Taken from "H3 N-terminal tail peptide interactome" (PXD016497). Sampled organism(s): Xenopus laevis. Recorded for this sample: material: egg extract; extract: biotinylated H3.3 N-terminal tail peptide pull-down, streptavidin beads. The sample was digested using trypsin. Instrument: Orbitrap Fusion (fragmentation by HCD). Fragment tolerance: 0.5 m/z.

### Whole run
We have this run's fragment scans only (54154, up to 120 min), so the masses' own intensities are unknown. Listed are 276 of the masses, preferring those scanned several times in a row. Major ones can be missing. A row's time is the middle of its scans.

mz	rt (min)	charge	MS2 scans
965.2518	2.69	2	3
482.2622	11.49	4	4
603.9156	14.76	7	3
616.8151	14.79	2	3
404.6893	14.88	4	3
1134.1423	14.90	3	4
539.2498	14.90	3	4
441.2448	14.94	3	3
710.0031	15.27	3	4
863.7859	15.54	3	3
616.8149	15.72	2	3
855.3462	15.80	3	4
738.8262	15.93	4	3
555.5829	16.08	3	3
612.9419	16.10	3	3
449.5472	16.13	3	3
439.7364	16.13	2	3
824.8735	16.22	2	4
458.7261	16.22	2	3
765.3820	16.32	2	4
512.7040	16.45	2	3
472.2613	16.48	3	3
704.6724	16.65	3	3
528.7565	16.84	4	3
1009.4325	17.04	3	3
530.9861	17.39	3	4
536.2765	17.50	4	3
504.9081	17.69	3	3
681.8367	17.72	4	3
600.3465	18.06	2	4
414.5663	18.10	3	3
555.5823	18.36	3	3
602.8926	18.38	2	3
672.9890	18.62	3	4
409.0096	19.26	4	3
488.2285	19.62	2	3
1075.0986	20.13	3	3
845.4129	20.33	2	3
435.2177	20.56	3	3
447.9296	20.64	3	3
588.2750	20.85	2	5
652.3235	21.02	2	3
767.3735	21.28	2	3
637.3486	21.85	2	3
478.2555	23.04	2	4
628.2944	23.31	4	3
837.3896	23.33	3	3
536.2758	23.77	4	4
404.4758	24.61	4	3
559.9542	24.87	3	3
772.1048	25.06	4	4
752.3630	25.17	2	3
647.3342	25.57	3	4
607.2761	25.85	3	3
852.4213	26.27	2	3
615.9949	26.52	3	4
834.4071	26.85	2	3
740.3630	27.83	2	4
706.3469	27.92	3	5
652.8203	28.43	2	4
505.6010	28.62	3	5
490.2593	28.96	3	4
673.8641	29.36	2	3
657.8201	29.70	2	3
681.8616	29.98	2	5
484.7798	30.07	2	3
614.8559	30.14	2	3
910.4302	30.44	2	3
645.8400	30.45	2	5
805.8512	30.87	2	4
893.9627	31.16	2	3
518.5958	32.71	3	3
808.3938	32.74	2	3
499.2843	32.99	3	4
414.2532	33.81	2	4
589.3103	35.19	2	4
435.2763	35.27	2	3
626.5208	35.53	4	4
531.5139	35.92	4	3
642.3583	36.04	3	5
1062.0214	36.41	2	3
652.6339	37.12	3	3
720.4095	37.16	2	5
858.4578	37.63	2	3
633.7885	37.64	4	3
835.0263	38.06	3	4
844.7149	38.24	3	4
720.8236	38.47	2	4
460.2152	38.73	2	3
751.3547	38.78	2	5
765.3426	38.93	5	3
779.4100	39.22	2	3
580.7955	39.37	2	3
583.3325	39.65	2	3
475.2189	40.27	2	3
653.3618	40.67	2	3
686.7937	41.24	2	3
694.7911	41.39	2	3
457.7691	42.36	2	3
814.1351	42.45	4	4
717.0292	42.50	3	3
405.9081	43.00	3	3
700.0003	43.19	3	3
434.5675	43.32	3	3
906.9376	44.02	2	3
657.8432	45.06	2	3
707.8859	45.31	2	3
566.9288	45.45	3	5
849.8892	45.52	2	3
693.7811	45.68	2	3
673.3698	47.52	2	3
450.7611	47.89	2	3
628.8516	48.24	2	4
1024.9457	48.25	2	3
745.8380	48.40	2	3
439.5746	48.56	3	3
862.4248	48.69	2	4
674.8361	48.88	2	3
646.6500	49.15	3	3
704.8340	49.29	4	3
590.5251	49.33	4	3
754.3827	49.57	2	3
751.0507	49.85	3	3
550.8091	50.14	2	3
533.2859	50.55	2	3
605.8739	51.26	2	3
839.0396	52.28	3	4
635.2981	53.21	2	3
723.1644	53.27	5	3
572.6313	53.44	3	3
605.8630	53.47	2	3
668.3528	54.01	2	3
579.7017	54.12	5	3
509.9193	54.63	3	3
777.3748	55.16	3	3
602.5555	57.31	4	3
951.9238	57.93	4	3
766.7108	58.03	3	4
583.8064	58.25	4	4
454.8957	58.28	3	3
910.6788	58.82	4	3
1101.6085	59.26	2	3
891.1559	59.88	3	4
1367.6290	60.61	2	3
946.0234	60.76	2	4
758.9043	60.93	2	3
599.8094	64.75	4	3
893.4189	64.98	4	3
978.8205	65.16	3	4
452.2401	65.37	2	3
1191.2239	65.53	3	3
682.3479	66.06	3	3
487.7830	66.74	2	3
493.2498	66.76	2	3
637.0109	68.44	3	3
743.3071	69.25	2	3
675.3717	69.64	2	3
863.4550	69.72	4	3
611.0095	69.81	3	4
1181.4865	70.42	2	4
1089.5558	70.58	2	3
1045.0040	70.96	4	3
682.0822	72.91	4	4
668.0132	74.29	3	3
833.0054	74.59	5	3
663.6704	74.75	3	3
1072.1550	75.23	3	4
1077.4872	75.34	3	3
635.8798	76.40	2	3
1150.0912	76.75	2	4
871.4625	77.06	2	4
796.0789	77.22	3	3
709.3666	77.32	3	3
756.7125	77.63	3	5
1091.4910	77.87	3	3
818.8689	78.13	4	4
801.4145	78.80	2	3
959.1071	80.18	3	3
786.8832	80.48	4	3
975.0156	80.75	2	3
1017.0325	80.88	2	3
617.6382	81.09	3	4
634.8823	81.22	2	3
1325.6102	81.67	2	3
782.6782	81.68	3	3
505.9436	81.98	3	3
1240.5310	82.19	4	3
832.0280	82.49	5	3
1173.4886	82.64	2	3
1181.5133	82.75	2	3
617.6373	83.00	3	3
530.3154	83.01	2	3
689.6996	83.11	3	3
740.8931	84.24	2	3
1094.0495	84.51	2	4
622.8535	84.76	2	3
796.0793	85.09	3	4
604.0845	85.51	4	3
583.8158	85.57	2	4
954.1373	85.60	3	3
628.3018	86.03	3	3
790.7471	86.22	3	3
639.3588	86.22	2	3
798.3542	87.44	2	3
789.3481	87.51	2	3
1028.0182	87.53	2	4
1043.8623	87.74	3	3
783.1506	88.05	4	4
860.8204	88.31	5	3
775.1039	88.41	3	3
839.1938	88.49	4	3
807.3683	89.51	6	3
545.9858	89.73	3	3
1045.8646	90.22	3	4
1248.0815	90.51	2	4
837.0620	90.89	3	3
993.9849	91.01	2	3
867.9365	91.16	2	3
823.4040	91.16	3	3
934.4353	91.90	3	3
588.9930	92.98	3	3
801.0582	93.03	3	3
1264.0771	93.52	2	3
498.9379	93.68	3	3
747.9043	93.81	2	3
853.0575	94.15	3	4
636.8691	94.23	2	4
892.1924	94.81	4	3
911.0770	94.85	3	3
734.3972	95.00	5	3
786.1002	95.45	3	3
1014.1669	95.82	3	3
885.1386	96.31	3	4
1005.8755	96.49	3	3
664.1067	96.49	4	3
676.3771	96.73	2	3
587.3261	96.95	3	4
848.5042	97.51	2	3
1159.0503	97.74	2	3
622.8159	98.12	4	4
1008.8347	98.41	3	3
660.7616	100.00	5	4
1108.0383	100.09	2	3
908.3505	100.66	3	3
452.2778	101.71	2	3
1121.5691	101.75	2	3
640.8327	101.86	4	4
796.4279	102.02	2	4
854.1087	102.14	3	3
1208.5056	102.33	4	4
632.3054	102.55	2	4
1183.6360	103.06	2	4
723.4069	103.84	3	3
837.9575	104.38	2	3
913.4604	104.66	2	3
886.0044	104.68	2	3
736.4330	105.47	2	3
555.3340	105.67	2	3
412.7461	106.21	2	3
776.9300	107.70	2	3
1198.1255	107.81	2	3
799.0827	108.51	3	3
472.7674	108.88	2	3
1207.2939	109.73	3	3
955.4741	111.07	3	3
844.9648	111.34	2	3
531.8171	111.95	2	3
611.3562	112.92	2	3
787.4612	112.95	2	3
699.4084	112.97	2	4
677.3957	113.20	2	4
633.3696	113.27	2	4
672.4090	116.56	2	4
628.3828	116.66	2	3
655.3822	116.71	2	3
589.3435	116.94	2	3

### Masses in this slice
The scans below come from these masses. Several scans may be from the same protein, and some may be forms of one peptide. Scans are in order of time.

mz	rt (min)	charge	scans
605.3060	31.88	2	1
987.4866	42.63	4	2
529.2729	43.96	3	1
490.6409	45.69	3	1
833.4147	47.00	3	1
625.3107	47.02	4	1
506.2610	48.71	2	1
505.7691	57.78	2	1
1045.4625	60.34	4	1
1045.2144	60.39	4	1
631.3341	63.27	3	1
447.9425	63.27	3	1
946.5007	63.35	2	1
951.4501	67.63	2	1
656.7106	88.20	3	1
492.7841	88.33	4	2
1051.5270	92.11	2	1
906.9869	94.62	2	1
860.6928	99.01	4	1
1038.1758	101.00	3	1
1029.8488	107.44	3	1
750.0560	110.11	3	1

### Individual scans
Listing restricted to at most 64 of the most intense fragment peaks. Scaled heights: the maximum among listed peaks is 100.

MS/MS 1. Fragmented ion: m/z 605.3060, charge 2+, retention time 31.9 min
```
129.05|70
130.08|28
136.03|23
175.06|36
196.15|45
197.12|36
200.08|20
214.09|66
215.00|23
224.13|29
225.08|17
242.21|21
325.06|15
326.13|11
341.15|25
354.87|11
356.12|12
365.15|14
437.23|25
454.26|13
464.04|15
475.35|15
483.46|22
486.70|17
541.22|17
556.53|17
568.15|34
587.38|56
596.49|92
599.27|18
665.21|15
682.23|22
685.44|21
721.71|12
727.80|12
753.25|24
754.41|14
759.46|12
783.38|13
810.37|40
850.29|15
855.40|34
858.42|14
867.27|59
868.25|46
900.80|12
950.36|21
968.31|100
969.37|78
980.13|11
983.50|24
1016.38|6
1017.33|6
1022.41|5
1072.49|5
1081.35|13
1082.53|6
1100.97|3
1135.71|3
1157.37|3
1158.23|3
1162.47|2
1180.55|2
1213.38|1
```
Matches: {"QLTGGANMYVR": "confident"}
From: Germinal-center associated nuclear protein (mcm3ap.L, A0A1L8EWK2)
Peak annotations: [(136.03, "imm. Y"), (175.06, "y1"), (214.09, "a2"), (224.13, "b2-H2O"), (325.06, "b3-H2O"), (437.23, "y3"), (541.22, "y10²⁺"), (568.15, "y4"), (596.49, "precursor-H2O²⁺"), (665.21, "y5-NH3"), (682.23, "y5"), (753.25, "y6"), (754.41, "y6 isotope"), (810.37, "y7"), (850.29, "y8-NH3"), (867.27, "y8"), (950.36, "y9-H2O"), (968.31, "y9"), (969.37, "y9 isotope"), (1081.35, "y10"), (1082.53, "y10 isotope")]

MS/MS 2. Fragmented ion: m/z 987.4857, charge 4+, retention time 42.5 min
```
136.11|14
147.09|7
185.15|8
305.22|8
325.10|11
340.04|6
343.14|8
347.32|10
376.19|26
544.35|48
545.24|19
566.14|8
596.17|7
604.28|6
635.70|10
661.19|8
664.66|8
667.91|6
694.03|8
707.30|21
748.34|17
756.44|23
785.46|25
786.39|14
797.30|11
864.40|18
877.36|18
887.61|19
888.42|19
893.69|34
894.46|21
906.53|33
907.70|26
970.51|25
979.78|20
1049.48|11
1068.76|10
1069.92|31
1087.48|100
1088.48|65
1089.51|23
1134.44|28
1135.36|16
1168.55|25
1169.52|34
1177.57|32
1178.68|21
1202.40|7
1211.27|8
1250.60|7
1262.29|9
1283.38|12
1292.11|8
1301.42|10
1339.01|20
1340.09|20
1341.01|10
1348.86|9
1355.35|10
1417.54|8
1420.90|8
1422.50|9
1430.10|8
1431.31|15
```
Matches: {"KEPPREIEEATHHQEPQTESPSASYPLESQSVSIK isolated at M+1": "fairly confident"}
From: Germinal-center associated nuclear protein (mcm3ap.L, A0A1L8EWK2)
Peak annotations: [(136.11, "imm. Y"), (147.09, "y1"), (347.32, "y3"), (544.35, "y10²⁺"), (661.19, "y6"), (748.34, "y7"), (756.44, "b19³⁺"), (785.46, "b20³⁺"), (877.36, "y8"), (906.53, "b15²⁺"), (1069.92, "b18²⁺"), (1087.48, "y10"), (1088.48, "y10 isotope"), (1134.44, "b19²⁺"), (1168.55, "b20-H2O²⁺"), (1177.57, "b20²⁺"), (1250.60, "y11"), (1348.86, "b24²⁺"), (1417.54, "b12"), (1430.10, "b25²⁺")]

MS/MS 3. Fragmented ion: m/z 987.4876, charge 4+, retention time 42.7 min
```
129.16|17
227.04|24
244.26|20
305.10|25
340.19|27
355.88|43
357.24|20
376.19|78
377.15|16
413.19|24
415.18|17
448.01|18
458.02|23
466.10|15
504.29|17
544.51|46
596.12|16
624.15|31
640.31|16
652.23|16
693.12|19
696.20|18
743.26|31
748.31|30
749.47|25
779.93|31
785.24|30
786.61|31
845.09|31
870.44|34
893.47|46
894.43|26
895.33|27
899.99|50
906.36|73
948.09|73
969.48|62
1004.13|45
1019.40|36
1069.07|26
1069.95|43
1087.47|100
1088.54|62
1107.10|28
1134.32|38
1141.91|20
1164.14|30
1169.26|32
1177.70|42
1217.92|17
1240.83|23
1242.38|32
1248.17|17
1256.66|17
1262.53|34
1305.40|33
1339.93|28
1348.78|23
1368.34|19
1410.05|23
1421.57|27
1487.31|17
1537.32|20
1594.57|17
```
Matches: {"KEPPREIEEATHHQEPQTESPSASYPLESQSVSIK isolated at M+1": "leaning"}
From: Germinal-center associated nuclear protein (mcm3ap.L, A0A1L8EWK2), if the peptide is right
Peak annotations: [(129.16, "y1-H2O"), (227.04, "b4²⁺"), (305.10, "b5²⁺"), (544.51, "y10²⁺"), (748.31, "y7"), (870.44, "b23³⁺"), (906.36, "b15²⁺"), (1019.40, "y19²⁺ or b17²⁺"), (1069.95, "b18²⁺"), (1087.47, "y10"), (1088.54, "y10 isotope"), (1134.32, "b19²⁺"), (1177.70, "b20²⁺"), (1305.40, "b23²⁺"), (1348.78, "b24²⁺"), (1421.57, "b25-H2O²⁺ or b25-NH3²⁺")]

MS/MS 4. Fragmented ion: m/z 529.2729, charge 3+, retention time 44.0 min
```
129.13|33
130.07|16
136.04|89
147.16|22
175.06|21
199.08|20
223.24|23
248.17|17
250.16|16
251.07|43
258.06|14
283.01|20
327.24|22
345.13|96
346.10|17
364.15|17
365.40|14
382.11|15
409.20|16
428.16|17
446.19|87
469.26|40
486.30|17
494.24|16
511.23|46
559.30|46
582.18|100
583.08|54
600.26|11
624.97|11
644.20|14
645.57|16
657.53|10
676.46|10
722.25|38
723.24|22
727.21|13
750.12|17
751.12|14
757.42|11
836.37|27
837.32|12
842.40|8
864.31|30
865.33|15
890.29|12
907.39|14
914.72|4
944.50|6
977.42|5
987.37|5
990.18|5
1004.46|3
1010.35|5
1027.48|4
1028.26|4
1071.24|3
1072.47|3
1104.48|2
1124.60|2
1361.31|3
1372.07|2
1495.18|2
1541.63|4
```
Matches: {"HLMEAPANYITPTK": "confident"}
From: Cytosol aminopeptidase (lap3.L, A0A974I2Y8)
Peak annotations: [(129.13, "y1-H2O"), (136.04, "imm. Y"), (147.16, "y1"), (248.17, "y2"), (251.07, "b2"), (345.13, "y3"), (364.15, "b3-H2O"), (382.11, "b3"), (428.16, "y4-H2O"), (446.19, "y4"), (511.23, "b4"), (559.30, "y5"), (582.18, "b5"), (722.25, "y6"), (723.24, "y6 isotope"), (836.37, "y7"), (837.32, "y7 isotope"), (864.31, "b8"), (865.33, "b8 isotope"), (907.39, "y8"), (987.37, "y9-NH3"), (1004.46, "y9"), (1010.35, "b9-NH3"), (1027.48, "b9")]

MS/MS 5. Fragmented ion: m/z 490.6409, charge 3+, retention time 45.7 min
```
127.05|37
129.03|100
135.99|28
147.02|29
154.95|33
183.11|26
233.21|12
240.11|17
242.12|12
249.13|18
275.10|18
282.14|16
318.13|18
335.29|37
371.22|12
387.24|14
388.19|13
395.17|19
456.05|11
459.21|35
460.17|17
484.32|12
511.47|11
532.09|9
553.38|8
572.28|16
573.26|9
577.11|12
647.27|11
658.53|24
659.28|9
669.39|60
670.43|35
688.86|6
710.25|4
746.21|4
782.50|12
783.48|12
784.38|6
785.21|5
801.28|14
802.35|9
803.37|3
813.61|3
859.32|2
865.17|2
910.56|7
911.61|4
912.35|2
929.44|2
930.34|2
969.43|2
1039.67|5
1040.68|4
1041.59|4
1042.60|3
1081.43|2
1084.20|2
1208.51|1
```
Matches: {"GPYLEKLPIALKK": "confident"}
From: Glutathione S-transferase (gstm1.S, Q7SZ23)
Peak annotations: [(127.05, "a2"), (129.03, "y1-H2O"), (135.99, "imm. Y"), (147.02, "y1"), (154.95, "b2"), (275.10, "y2"), (318.13, "b3"), (335.29, "y6²⁺"), (371.22, "y3-NH3"), (388.19, "y3"), (456.05, "y8²⁺"), (459.21, "y4"), (511.47, "y9-H2O²⁺"), (572.28, "y5"), (577.11, "y10²⁺"), (658.53, "y11²⁺"), (669.39, "y6"), (670.43, "y6 isotope"), (782.50, "y7"), (801.28, "b7"), (802.35, "b7 isotope"), (910.56, "y8"), (911.61, "y8 isotope"), (1039.67, "y9"), (1040.68, "y9 isotope")]

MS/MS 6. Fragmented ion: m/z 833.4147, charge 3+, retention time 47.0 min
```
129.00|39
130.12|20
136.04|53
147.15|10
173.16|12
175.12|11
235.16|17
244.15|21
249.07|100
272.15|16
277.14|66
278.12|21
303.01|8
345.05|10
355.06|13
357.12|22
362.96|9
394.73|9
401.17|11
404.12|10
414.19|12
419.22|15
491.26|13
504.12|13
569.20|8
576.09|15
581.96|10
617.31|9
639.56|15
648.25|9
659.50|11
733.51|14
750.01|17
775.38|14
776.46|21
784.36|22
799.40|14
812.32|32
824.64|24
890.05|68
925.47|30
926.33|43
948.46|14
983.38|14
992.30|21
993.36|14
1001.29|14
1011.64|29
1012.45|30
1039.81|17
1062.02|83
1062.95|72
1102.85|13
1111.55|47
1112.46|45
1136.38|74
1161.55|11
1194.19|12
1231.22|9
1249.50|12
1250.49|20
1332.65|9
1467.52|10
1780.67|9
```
Matches: {"LYVTGDAPNYDKSQWLNEKEK": "confident"}
From: Glutathione S-transferase (gstm1.S, Q7SZ23)
Peak annotations: [(129.00, "y1-H2O"), (136.04, "imm. Y"), (147.15, "y1"), (249.07, "a2"), (277.14, "b2"), (404.12, "y3"), (617.31, "y15³⁺"), (775.38, "y12-H2O²⁺"), (784.36, "y12²⁺"), (799.40, "b8-H2O"), (890.05, "y14²⁺"), (925.47, "y15²⁺"), (926.33, "b16²⁺"), (983.38, "b17²⁺ or y16²⁺"), (1011.64, "y17²⁺"), (1062.02, "y18²⁺"), (1111.55, "y19²⁺"), (1161.55, "y9")]

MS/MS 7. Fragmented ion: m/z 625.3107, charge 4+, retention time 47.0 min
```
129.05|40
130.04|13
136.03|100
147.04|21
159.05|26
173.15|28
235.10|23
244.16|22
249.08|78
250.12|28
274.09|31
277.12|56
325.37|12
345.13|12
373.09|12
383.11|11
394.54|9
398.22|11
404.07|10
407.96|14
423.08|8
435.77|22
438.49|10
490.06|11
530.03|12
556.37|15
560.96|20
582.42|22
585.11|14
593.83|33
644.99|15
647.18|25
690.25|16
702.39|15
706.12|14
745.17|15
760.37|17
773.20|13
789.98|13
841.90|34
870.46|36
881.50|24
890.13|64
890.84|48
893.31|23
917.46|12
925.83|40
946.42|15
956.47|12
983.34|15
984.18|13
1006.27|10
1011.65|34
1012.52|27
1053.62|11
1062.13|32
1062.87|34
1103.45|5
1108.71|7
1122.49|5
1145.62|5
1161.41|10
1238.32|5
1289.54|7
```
The same neutral mass as scan 6, in a different charge state and at about the same time. The peaks in common include that scan's b2, y1, y3, y9, y14²⁺, y15²⁺, y17²⁺ and y18²⁺.
Matches: {"LYVTGDAPNYDKSQWLNEKEK": "confident"}
From: Glutathione S-transferase (gstm1.S, Q7SZ23)
Peak annotations: [(129.05, "y1-H2O"), (136.03, "imm. Y"), (147.04, "y1"), (159.05, "imm. W"), (249.08, "a2"), (277.12, "b2"), (404.07, "y3"), (593.83, "y14³⁺"), (647.18, "y5"), (760.37, "y6"), (841.90, "y13²⁺"), (890.13, "y14²⁺"), (925.83, "y15²⁺"), (946.42, "y7"), (983.34, "y16²⁺ or b17²⁺"), (1011.65, "y17²⁺"), (1062.13, "y18²⁺"), (1161.41, "y9"), (1289.54, "y10")]

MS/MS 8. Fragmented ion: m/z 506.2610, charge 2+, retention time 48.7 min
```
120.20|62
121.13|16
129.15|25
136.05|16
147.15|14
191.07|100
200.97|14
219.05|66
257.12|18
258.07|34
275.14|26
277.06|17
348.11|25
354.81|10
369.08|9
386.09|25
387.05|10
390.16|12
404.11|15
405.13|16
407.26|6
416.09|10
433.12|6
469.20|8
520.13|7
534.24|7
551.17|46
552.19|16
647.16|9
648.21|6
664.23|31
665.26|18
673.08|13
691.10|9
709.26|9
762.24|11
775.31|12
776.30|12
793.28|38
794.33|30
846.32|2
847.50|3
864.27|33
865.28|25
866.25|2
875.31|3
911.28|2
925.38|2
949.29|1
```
Matches: {"FAEIFEQK": "confident"}
From: Cytosol aminopeptidase (lap3.L, A0A974I2Y8)
Peak annotations: [(147.15, "y1"), (191.07, "a2"), (200.97, "b2-H2O"), (219.05, "b2"), (257.12, "y2-H2O"), (258.07, "y2-NH3"), (275.14, "y2"), (348.11, "b3"), (386.09, "y3-H2O"), (404.11, "y3"), (534.24, "y4-NH3"), (551.17, "y4"), (552.19, "y4 isotope"), (664.23, "y5"), (665.26, "y5 isotope"), (709.26, "a6"), (775.31, "y6-H2O"), (793.28, "y6"), (846.32, "y7-H2O"), (864.27, "y7")]

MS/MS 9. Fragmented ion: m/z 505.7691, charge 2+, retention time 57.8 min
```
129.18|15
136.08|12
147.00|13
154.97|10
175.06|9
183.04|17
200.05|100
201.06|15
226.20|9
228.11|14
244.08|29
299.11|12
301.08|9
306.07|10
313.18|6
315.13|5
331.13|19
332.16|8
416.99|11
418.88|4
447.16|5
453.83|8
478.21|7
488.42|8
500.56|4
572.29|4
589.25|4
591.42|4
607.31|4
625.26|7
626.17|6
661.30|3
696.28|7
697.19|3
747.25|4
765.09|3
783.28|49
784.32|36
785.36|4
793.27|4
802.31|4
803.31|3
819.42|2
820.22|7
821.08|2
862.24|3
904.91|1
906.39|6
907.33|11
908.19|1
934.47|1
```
Matches: {"NISAFFSPK": "confident"}
From: Ribonuclease H2 subunit B (rnaseh2b, Q5HZP1)
Peak annotations: [(147.00, "y1"), (200.05, "a2"), (228.11, "b2"), (244.08, "y2"), (315.13, "b3"), (331.13, "y3"), (478.21, "y4"), (607.31, "y5-H2O"), (625.26, "y5"), (696.28, "y6"), (697.19, "y6 isotope"), (783.28, "y7")]

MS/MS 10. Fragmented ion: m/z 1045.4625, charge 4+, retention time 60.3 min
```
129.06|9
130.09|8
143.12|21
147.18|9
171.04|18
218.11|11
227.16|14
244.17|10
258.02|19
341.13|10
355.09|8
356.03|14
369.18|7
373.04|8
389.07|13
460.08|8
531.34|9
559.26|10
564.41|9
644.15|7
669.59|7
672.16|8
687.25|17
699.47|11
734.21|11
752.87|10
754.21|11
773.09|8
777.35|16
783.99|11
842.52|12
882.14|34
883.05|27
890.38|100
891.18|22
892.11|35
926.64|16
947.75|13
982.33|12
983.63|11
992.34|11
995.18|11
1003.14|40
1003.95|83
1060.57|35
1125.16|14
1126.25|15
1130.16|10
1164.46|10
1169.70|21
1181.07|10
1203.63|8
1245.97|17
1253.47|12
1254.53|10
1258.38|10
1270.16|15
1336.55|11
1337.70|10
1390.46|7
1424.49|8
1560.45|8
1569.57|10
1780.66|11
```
Matches: {"AVSDWIDQQEKDSGIEQENPEPEETETTEEGKDSEAK isolated at M+1": "leaning", "AVSDWIDQQ(+0.98)EKDSGIEQENPEPEETETTEEGKDSEAK": "doubtful", "AVSDWIDQ(+0.98)QEKDSGIEQENPEPEETETTEEGKDSEAK": "doubtful"}
From: Interleukin enhancer-binding factor 3-B (ilf3-b, Q6DD04)
Peak annotations (first sequence): [(129.06, "y1-H2O"), (143.12, "a2"), (147.18, "y1"), (171.04, "b2"), (218.11, "y2"), (258.02, "b3"), (355.09, "b4-H2O"), (373.04, "b4"), (531.34, "a5 or y5-H2O"), (559.26, "b5"), (644.15, "a6"), (669.59, "y18³⁺"), (672.16, "b6"), (734.21, "y7"), (777.35, "y14²⁺"), (890.38, "y16²⁺"), (992.34, "y9"), (1003.14, "y27³⁺ or y18²⁺"), (1060.57, "y19²⁺"), (1125.16, "y20²⁺"), (1169.70, "y31³⁺"), (1253.47, "y22²⁺"), (1424.49, "y13")]

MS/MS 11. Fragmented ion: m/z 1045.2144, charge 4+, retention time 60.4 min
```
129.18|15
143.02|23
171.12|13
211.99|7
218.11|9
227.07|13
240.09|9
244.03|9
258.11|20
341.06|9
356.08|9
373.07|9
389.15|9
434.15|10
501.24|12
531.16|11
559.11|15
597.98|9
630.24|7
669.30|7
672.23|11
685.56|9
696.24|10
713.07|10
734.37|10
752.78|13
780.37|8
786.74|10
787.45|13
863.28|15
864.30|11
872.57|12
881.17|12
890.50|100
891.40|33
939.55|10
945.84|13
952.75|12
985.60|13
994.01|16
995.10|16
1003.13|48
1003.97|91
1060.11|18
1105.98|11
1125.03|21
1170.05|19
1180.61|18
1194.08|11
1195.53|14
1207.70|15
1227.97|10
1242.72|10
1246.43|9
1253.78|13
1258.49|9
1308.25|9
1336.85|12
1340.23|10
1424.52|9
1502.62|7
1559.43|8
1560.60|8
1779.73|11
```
Matches: {"AVSDWIDQQEKDSGIEQENPEPEETETTEEGKDSEAK": "confident"}
From: Interleukin enhancer-binding factor 3-B (ilf3-b, Q6DD04)
Peak annotations: [(143.02, "a2"), (171.12, "b2"), (218.11, "y2"), (240.09, "b3-H2O"), (258.11, "b3"), (373.07, "b4"), (434.15, "y4"), (531.16, "y5-H2O or a5"), (559.11, "b5"), (597.98, "y11²⁺"), (669.30, "y18³⁺"), (672.23, "b6"), (713.07, "y13²⁺"), (734.37, "y7"), (780.37, "b14²⁺"), (787.45, "b7"), (863.28, "y8"), (890.50, "y16²⁺"), (1003.13, "y27³⁺ or y18²⁺"), (1125.03, "y20²⁺"), (1253.78, "y22²⁺"), (1336.85, "y35³⁺"), (1424.52, "y13"), (1502.62, "b13"), (1779.73, "y16")]

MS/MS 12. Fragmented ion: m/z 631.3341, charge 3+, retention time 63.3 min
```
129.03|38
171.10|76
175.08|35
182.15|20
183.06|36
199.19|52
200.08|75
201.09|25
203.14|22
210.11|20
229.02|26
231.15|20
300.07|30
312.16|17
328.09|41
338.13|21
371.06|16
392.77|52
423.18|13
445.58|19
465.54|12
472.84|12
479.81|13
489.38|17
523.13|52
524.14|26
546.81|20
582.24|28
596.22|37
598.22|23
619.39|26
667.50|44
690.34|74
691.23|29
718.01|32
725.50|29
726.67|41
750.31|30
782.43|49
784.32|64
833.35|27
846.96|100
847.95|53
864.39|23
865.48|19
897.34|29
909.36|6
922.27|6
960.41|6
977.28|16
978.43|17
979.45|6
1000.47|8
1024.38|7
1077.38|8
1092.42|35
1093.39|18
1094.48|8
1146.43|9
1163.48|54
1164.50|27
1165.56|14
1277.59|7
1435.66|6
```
Matches: {"QVTESALADLNNIGKYR": "confident"}
From: Cytosol aminopeptidase (lap3.L, A0A974I2Y8)
Peak annotations: [(175.08, "y1"), (200.08, "a2"), (338.13, "y2"), (489.38, "y8²⁺"), (523.13, "y4"), (546.81, "y9²⁺"), (582.24, "y10²⁺"), (598.22, "b6-H2O"), (718.01, "y13²⁺"), (750.31, "y6"), (782.43, "y14²⁺"), (833.35, "y15²⁺"), (864.39, "y7"), (897.34, "b9-H2O"), (960.41, "y8-NH3"), (1092.42, "y9"), (1093.39, "y9 isotope"), (1146.43, "y10-NH3"), (1163.48, "y10"), (1164.50, "y10 isotope")]

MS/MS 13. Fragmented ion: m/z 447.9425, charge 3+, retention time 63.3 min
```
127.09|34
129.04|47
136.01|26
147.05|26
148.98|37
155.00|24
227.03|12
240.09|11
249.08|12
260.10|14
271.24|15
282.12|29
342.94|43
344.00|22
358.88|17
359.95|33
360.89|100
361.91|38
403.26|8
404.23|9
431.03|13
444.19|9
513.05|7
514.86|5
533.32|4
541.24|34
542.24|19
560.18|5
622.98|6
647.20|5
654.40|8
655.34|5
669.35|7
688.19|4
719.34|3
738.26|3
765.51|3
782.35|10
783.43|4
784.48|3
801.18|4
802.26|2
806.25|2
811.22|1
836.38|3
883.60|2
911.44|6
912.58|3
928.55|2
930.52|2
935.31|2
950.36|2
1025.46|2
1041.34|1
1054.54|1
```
Against scan 5, the neutral mass is about 128.10 Da lighter. Recurring here: scan 5's b2 and y1. Shifted by that mass, divided by the ion's charge: that scan's y3 to 260.10 (y2 here), y5 to 444.19 (y4 here), y6 to 541.24 (y5 here), y6²⁺ to 271.24 (y5²⁺ here), y7 to 654.40 (y6 here).
Matches: {"GPYLEKLPIALK": "confident"}
From: Glutathione S-transferase (gstm1.S, Q7SZ23)
Peak annotations: [(127.09, "a2"), (129.04, "y1-H2O"), (136.01, "imm. Y"), (147.05, "y1"), (155.00, "b2"), (260.10, "y2"), (271.24, "y5²⁺"), (431.03, "b4"), (444.19, "y4"), (541.24, "y5"), (560.18, "b5"), (654.40, "y6"), (688.19, "b6"), (765.51, "y7-NH3"), (782.35, "y7"), (783.43, "y7 isotope"), (911.44, "y8"), (912.58, "y8 isotope")]

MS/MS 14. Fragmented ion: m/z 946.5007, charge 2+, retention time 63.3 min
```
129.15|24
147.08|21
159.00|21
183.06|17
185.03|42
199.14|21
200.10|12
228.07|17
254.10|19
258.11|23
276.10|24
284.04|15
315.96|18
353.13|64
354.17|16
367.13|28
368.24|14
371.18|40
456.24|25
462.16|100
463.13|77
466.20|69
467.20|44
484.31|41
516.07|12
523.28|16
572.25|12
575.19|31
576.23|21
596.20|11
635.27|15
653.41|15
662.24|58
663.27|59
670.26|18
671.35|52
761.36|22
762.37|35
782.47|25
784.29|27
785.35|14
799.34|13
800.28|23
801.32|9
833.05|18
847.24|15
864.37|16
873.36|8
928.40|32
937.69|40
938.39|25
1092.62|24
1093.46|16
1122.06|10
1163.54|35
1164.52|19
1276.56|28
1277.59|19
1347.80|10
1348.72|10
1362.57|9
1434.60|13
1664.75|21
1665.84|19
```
The same neutral mass as scan 12, in a different charge state and at about the same time. The peaks in common include that scan's y4, y7, y9, y10 and y15²⁺.
Matches: {"QVTESALADLNNIGKYR": "confident"}
From: Cytosol aminopeptidase (lap3.L, A0A974I2Y8)
Peak annotations: [(228.07, "b2"), (466.20, "y3"), (523.28, "y4"), (782.47, "y14²⁺ or b8-H2O"), (800.28, "b8"), (801.32, "b8 isotope"), (833.05, "y15²⁺"), (864.37, "y7"), (937.69, "precursor-H2O²⁺"), (1092.62, "y9"), (1093.46, "y9 isotope"), (1163.54, "y10"), (1164.52, "y10 isotope"), (1276.56, "y11"), (1277.59, "y11 isotope"), (1347.80, "y12"), (1348.72, "y12 isotope"), (1434.60, "y13"), (1664.75, "y15"), (1665.84, "y15 isotope")]

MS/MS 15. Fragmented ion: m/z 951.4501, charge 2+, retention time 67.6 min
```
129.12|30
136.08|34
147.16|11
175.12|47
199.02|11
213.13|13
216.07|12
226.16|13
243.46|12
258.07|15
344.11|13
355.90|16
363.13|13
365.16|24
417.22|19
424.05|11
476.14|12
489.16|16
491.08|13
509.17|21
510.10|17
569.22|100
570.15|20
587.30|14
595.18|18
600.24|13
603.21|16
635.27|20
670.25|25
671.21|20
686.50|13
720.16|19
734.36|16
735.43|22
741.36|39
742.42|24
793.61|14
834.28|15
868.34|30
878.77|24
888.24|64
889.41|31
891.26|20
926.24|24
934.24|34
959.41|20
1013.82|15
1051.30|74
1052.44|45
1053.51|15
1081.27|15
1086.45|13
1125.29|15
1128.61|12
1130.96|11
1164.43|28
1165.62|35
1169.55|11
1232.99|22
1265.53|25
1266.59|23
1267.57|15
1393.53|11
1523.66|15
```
Matches: {"YSEEQTLYFATPPAER": "confident"}
From: Cyanocobalamin reductase / alkylcobalamin dealkylase (mmachc.L, A0A1L8GM62)
Peak annotations: [(175.12, "y1"), (491.08, "b4-H2O"), (509.17, "b4"), (569.22, "y5"), (570.15, "y5 isotope"), (670.25, "y6"), (720.16, "b6-H2O"), (741.36, "y7"), (742.42, "y7 isotope"), (834.28, "b7-NH3"), (888.24, "y8"), (889.41, "y8 isotope"), (1051.30, "y9"), (1052.44, "y9 isotope"), (1164.43, "y10"), (1265.53, "y11"), (1266.59, "y11 isotope"), (1393.53, "y12")]

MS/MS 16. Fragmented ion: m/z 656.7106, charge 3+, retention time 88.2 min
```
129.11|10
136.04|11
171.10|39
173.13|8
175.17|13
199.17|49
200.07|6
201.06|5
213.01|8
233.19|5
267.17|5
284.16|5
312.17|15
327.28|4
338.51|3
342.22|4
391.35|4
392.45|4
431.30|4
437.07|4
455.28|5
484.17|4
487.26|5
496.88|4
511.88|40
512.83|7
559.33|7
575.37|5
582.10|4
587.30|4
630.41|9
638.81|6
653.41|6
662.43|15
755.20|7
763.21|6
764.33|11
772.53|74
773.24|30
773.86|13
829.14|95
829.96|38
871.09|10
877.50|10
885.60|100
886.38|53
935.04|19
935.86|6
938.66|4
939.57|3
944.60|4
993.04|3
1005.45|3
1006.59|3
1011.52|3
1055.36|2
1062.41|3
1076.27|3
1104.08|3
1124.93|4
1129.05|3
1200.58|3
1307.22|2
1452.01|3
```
Matches: {"VVILGYWDIRGLAHSIR": "confident"}
From: Glutathione S-transferase (gstm1.S, Q7SZ23)
Peak annotations: [(136.04, "imm. Y"), (171.10, "a2"), (175.17, "y1"), (199.17, "b2"), (284.16, "a3"), (312.17, "b3"), (455.28, "y8²⁺"), (511.88, "y9²⁺"), (653.41, "y11-H2O²⁺"), (662.43, "y11²⁺"), (772.53, "y13²⁺"), (829.14, "y14²⁺"), (885.60, "y15²⁺"), (935.04, "y16²⁺")]

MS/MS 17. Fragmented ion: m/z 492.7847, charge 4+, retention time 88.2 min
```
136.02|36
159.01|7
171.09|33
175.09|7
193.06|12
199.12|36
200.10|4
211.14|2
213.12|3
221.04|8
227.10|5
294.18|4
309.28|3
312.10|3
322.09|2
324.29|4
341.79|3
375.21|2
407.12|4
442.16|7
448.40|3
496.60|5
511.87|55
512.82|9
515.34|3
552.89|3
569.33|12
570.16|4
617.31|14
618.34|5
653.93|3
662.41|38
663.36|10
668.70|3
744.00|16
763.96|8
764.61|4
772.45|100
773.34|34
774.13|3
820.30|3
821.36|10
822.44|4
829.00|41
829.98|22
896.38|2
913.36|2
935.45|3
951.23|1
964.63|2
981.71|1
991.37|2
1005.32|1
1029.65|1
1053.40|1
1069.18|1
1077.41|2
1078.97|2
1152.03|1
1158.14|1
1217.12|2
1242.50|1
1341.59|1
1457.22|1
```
Same neutral mass as scan 16, at another charge and at about the same time. Recurring here: that scan's b2, b3, y1, y9²⁺, y11²⁺, y13²⁺ and y14²⁺.
Matches: {"VVILGYWDIRGLAHSIR": "confident"}
From: Glutathione S-transferase (gstm1.S, Q7SZ23)
Peak annotations: [(136.02, "imm. Y"), (159.01, "imm. W"), (171.09, "a2"), (175.09, "y1"), (199.12, "b2"), (294.18, "b3-H2O"), (312.10, "b3"), (341.79, "y9³⁺"), (375.21, "y3"), (442.16, "y11³⁺"), (511.87, "y9²⁺"), (515.34, "y13³⁺"), (569.33, "y10²⁺"), (617.31, "a6"), (662.41, "y11²⁺"), (744.00, "y12²⁺"), (772.45, "y13²⁺"), (829.00, "y14²⁺")]

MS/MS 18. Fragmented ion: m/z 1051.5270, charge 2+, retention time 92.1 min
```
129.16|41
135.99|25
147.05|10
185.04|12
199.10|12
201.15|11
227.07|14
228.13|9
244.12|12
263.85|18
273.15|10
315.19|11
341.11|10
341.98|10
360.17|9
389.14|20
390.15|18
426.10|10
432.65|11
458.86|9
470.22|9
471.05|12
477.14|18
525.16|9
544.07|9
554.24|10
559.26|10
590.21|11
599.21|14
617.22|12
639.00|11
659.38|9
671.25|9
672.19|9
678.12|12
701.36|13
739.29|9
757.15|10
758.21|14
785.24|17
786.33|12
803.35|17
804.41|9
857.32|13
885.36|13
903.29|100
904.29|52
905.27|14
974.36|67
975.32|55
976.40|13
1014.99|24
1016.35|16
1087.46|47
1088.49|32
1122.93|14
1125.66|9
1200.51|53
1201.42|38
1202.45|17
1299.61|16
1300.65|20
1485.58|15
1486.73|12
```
Matches: {"SGQSEQWVLLAPESLSGDAK": "confident"}
From: Ribonuclease H2 subunit B (rnaseh2b, Q5HZP1)
Peak annotations: [(147.05, "y1"), (273.15, "b3"), (360.17, "b4"), (471.05, "b5-H2O"), (477.14, "y5"), (590.21, "y6"), (599.21, "b6-H2O"), (617.22, "b6"), (785.24, "b7-H2O"), (803.35, "b7"), (804.41, "b7 isotope"), (885.36, "y9-H2O or b8-NH3"), (903.29, "y9"), (904.29, "y9 isotope"), (974.36, "y10"), (1087.46, "y11"), (1088.49, "y11 isotope"), (1200.51, "y12"), (1201.42, "y12 isotope"), (1299.61, "y13"), (1485.58, "y14"), (1486.73, "y14 isotope")]

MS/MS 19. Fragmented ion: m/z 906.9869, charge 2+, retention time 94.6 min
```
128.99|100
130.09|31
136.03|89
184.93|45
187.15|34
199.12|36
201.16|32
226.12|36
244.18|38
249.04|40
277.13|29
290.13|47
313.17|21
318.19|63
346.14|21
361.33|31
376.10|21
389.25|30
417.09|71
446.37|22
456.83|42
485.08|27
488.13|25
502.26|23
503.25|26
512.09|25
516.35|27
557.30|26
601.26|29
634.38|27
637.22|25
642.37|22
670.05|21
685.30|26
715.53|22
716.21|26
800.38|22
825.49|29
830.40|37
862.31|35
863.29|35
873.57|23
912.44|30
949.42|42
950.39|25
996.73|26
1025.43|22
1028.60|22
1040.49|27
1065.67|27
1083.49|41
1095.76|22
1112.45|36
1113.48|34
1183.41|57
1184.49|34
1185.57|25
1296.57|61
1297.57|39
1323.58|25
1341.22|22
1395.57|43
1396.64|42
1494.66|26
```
Matches: {"M(+15.99)GLVVIAYSPQFETLK isolated at M+1": "confident"}
From: Glutathione S-transferase (gstm1.S, Q7SZ23)
Peak annotations: [(128.99, "y1-H2O"), (136.03, "imm. Y"), (290.13, "a3"), (318.19, "b3"), (361.33, "y3"), (417.09, "b4"), (488.13, "a5"), (516.35, "b5"), (601.26, "a6"), (637.22, "y5"), (862.31, "y7"), (949.42, "y8"), (950.39, "b9"), (1112.45, "y9"), (1183.41, "y10"), (1184.49, "y10 isotope"), (1296.57, "y11"), (1297.57, "y11 isotope"), (1395.57, "y12"), (1396.64, "y12 isotope"), (1494.66, "y13")]

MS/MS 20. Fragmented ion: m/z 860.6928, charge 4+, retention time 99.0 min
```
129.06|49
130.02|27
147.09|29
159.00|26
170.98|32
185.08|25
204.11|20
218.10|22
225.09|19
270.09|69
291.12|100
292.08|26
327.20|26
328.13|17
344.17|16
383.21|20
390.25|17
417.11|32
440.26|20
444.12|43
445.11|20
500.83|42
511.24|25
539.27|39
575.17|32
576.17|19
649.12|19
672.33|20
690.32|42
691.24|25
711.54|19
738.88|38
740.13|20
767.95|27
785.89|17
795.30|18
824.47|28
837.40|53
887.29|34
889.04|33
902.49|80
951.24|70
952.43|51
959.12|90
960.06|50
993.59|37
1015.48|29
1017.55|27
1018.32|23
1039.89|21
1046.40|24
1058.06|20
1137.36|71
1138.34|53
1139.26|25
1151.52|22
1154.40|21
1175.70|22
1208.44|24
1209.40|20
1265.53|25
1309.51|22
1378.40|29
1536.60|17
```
Matches: {"GLVLGVYEKEKEEESLILTTAGENFDNAVSGK": "confident"}
From: Cytosol aminopeptidase (lap3.L, A0A974I2Y8)
Peak annotations: [(129.06, "y1-H2O"), (147.09, "y1"), (170.98, "b2"), (204.11, "y2"), (270.09, "b3"), (291.12, "y3"), (383.21, "b4"), (390.25, "y4"), (440.26, "b5"), (511.24, "a6"), (539.27, "b6"), (575.17, "y6"), (672.33, "y7-H2O"), (690.32, "y7"), (691.24, "y7 isotope"), (837.40, "y8"), (902.49, "b16²⁺"), (951.24, "y9"), (952.43, "y9 isotope"), (959.12, "b17²⁺"), (1015.48, "b18²⁺"), (1017.55, "b28³⁺"), (1137.36, "y11"), (1138.34, "y11 isotope"), (1208.44, "y12"), (1209.40, "y12 isotope"), (1309.51, "y13")]

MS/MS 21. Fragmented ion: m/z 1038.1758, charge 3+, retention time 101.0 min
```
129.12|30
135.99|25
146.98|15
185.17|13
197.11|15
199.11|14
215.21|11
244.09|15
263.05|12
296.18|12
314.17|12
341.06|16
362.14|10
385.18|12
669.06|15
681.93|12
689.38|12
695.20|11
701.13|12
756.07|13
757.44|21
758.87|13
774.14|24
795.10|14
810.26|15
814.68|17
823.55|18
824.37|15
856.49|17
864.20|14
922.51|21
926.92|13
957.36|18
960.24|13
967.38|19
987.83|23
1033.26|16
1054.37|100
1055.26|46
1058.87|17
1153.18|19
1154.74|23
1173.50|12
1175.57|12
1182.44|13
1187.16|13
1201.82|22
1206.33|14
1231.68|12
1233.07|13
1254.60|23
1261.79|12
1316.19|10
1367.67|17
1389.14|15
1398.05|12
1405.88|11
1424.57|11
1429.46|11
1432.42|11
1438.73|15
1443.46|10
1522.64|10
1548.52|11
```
Matches: {"MKETAQSALGSDVNDVVITVPFDFGESQK": "confident"}
From: Heat shock 70 kDa protein 14-A (hspa14-a, A5D8N7) (or a close relative)
Peak annotations: [(129.12, "y1-H2O"), (146.98, "y1"), (362.14, "y3"), (689.38, "b6"), (695.20, "y6"), (810.26, "y7"), (957.36, "y8"), (1054.37, "y9"), (1055.26, "y9 isotope"), (1254.60, "y11"), (1367.67, "y12")]

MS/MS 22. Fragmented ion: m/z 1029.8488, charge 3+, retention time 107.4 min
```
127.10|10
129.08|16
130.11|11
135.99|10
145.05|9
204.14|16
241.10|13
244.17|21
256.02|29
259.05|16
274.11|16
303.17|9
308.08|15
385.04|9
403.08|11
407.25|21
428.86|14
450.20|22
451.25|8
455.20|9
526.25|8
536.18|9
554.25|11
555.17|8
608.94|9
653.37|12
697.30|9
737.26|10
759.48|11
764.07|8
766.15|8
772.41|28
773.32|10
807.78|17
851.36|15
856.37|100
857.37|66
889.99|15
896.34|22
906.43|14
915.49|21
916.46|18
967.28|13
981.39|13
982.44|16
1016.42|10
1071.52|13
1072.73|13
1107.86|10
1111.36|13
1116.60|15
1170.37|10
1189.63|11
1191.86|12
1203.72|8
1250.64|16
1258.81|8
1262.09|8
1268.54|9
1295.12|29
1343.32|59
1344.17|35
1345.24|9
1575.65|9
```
Matches: {"GSEEPPIFLEIHYSGSSDASQPPLVFVGK": "confident"}
From: Cytosol aminopeptidase (lap3.L, A0A974I2Y8)
Peak annotations: [(127.10, "b2-H2O"), (129.08, "y1-H2O"), (135.99, "imm. Y"), (145.05, "b2"), (204.14, "y2"), (256.02, "b3-H2O"), (274.11, "b3"), (303.17, "y3"), (385.04, "b4-H2O"), (403.08, "b4"), (428.86, "y8²⁺"), (450.20, "y4"), (451.25, "y4 isotope"), (759.48, "y7"), (856.37, "y8"), (1071.52, "y10 or a10"), (1189.63, "y22²⁺"), (1295.12, "y24²⁺"), (1343.32, "y25²⁺"), (1575.65, "y16")]

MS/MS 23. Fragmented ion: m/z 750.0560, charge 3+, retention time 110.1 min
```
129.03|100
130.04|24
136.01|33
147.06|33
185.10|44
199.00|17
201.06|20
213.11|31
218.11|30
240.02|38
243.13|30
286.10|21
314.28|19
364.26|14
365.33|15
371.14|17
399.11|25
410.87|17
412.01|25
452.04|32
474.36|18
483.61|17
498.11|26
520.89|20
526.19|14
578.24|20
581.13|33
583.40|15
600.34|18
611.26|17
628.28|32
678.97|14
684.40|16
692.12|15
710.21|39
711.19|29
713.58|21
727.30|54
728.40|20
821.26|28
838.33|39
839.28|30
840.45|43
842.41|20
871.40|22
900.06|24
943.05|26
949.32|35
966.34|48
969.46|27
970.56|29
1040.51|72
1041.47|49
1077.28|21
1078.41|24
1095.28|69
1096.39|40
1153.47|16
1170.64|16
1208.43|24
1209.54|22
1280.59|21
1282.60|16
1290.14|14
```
Matches: {"KTPMGIVLEALEQQEESFAK": "confident"}
From: PRA1 family protein (arl6ip5.L, A0A8J0UYX4)
Peak annotations: [(129.03, "y1-H2O"), (147.06, "y1"), (201.06, "y2-NH3"), (218.11, "y2"), (364.26, "b7²⁺"), (452.04, "y4"), (483.61, "y8²⁺"), (498.11, "b5-NH3"), (520.89, "b10²⁺"), (581.13, "y5"), (611.26, "b6-NH3"), (628.28, "b6"), (710.21, "y6"), (727.30, "b7"), (728.40, "b7 isotope"), (821.26, "y7-NH3"), (838.33, "y7"), (840.45, "b8"), (949.32, "y8-NH3"), (966.34, "y8"), (969.46, "b9"), (1040.51, "b10"), (1041.47, "b10 isotope"), (1078.41, "y9-NH3"), (1095.28, "y9"), (1096.39, "y9 isotope"), (1153.47, "b11"), (1208.43, "y10"), (1209.54, "y10 isotope"), (1282.60, "b12")]

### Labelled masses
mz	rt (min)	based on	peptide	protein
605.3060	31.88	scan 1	QLTGGANMYVR	mcm3ap.L
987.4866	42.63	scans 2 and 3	KEPPREIEEATHHQEPQTESPSASYPLESQSVSIK isolated at M+1	mcm3ap.L
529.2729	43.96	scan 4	HLMEAPANYITPTK	lap3.L
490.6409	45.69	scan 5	GPYLEKLPIALKK	gstm1.S
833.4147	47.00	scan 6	LYVTGDAPNYDKSQWLNEKEK	gstm1.S
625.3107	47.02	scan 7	LYVTGDAPNYDKSQWLNEKEK	gstm1.S
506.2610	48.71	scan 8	FAEIFEQK	lap3.L
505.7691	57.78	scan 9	NISAFFSPK	rnaseh2b
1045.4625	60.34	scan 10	AVSDWIDQQEKDSGIEQENPEPEETETTEEGKDSEAK isolated at M+1 (modification uncertain)	ilf3-b
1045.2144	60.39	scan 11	AVSDWIDQQEKDSGIEQENPEPEETETTEEGKDSEAK	ilf3-b
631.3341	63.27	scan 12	QVTESALADLNNIGKYR	lap3.L
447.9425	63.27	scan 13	GPYLEKLPIALK	gstm1.S
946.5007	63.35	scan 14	QVTESALADLNNIGKYR	lap3.L
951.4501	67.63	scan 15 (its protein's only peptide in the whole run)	YSEEQTLYFATPPAER	mmachc.L (rests on one peptide)
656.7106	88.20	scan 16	VVILGYWDIRGLAHSIR	gstm1.S
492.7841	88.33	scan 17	VVILGYWDIRGLAHSIR	gstm1.S
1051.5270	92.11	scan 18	SGQSEQWVLLAPESLSGDAK	rnaseh2b
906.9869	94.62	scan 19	M(+15.99)GLVVIAYSPQFETLK isolated at M+1	gstm1.S
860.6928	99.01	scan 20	GLVLGVYEKEKEEESLILTTAGENFDNAVSGK	lap3.L
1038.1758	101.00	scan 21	MKETAQSALGSDVNDVVITVPFDFGESQK	hspa14-a (or a close relative)
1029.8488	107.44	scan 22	GSEEPPIFLEIHYSGSSDASQPPLVFVGK	lap3.L
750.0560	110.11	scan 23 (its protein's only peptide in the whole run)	KTPMGIVLEALEQQEESFAK	arl6ip5.L (rests on one peptide)

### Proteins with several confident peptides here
- Scans 1 and 2: 2 peptides of Germinal-center associated nuclear protein (mcm3ap.L, A0A1L8EWK2). These scans cover residues 650-660 and 676-710 of its 2371 residues. Scan 3 may belong here too.
- Scans 4, 8, 12, 14, 20 and 22: 5 peptides of Cytosol aminopeptidase (lap3.L, A0A974I2Y8). These scans cover residues 34-65, 200-221, 253-281 and 440-456 of its 520 residues.
- Scans 5, 6, 7, 13, 16, 17 and 19: 5 peptides of Glutathione S-transferase (gstm1.S, Q7SZ23). These scans cover residues 2-18, 32-52 and 109-137 of its 219 residues.
- Scans 9 and 18: 2 peptides of Ribonuclease H2 subunit B (rnaseh2b, Q5HZP1). These scans cover residues 10-29 and 293-301 of its 306 residues.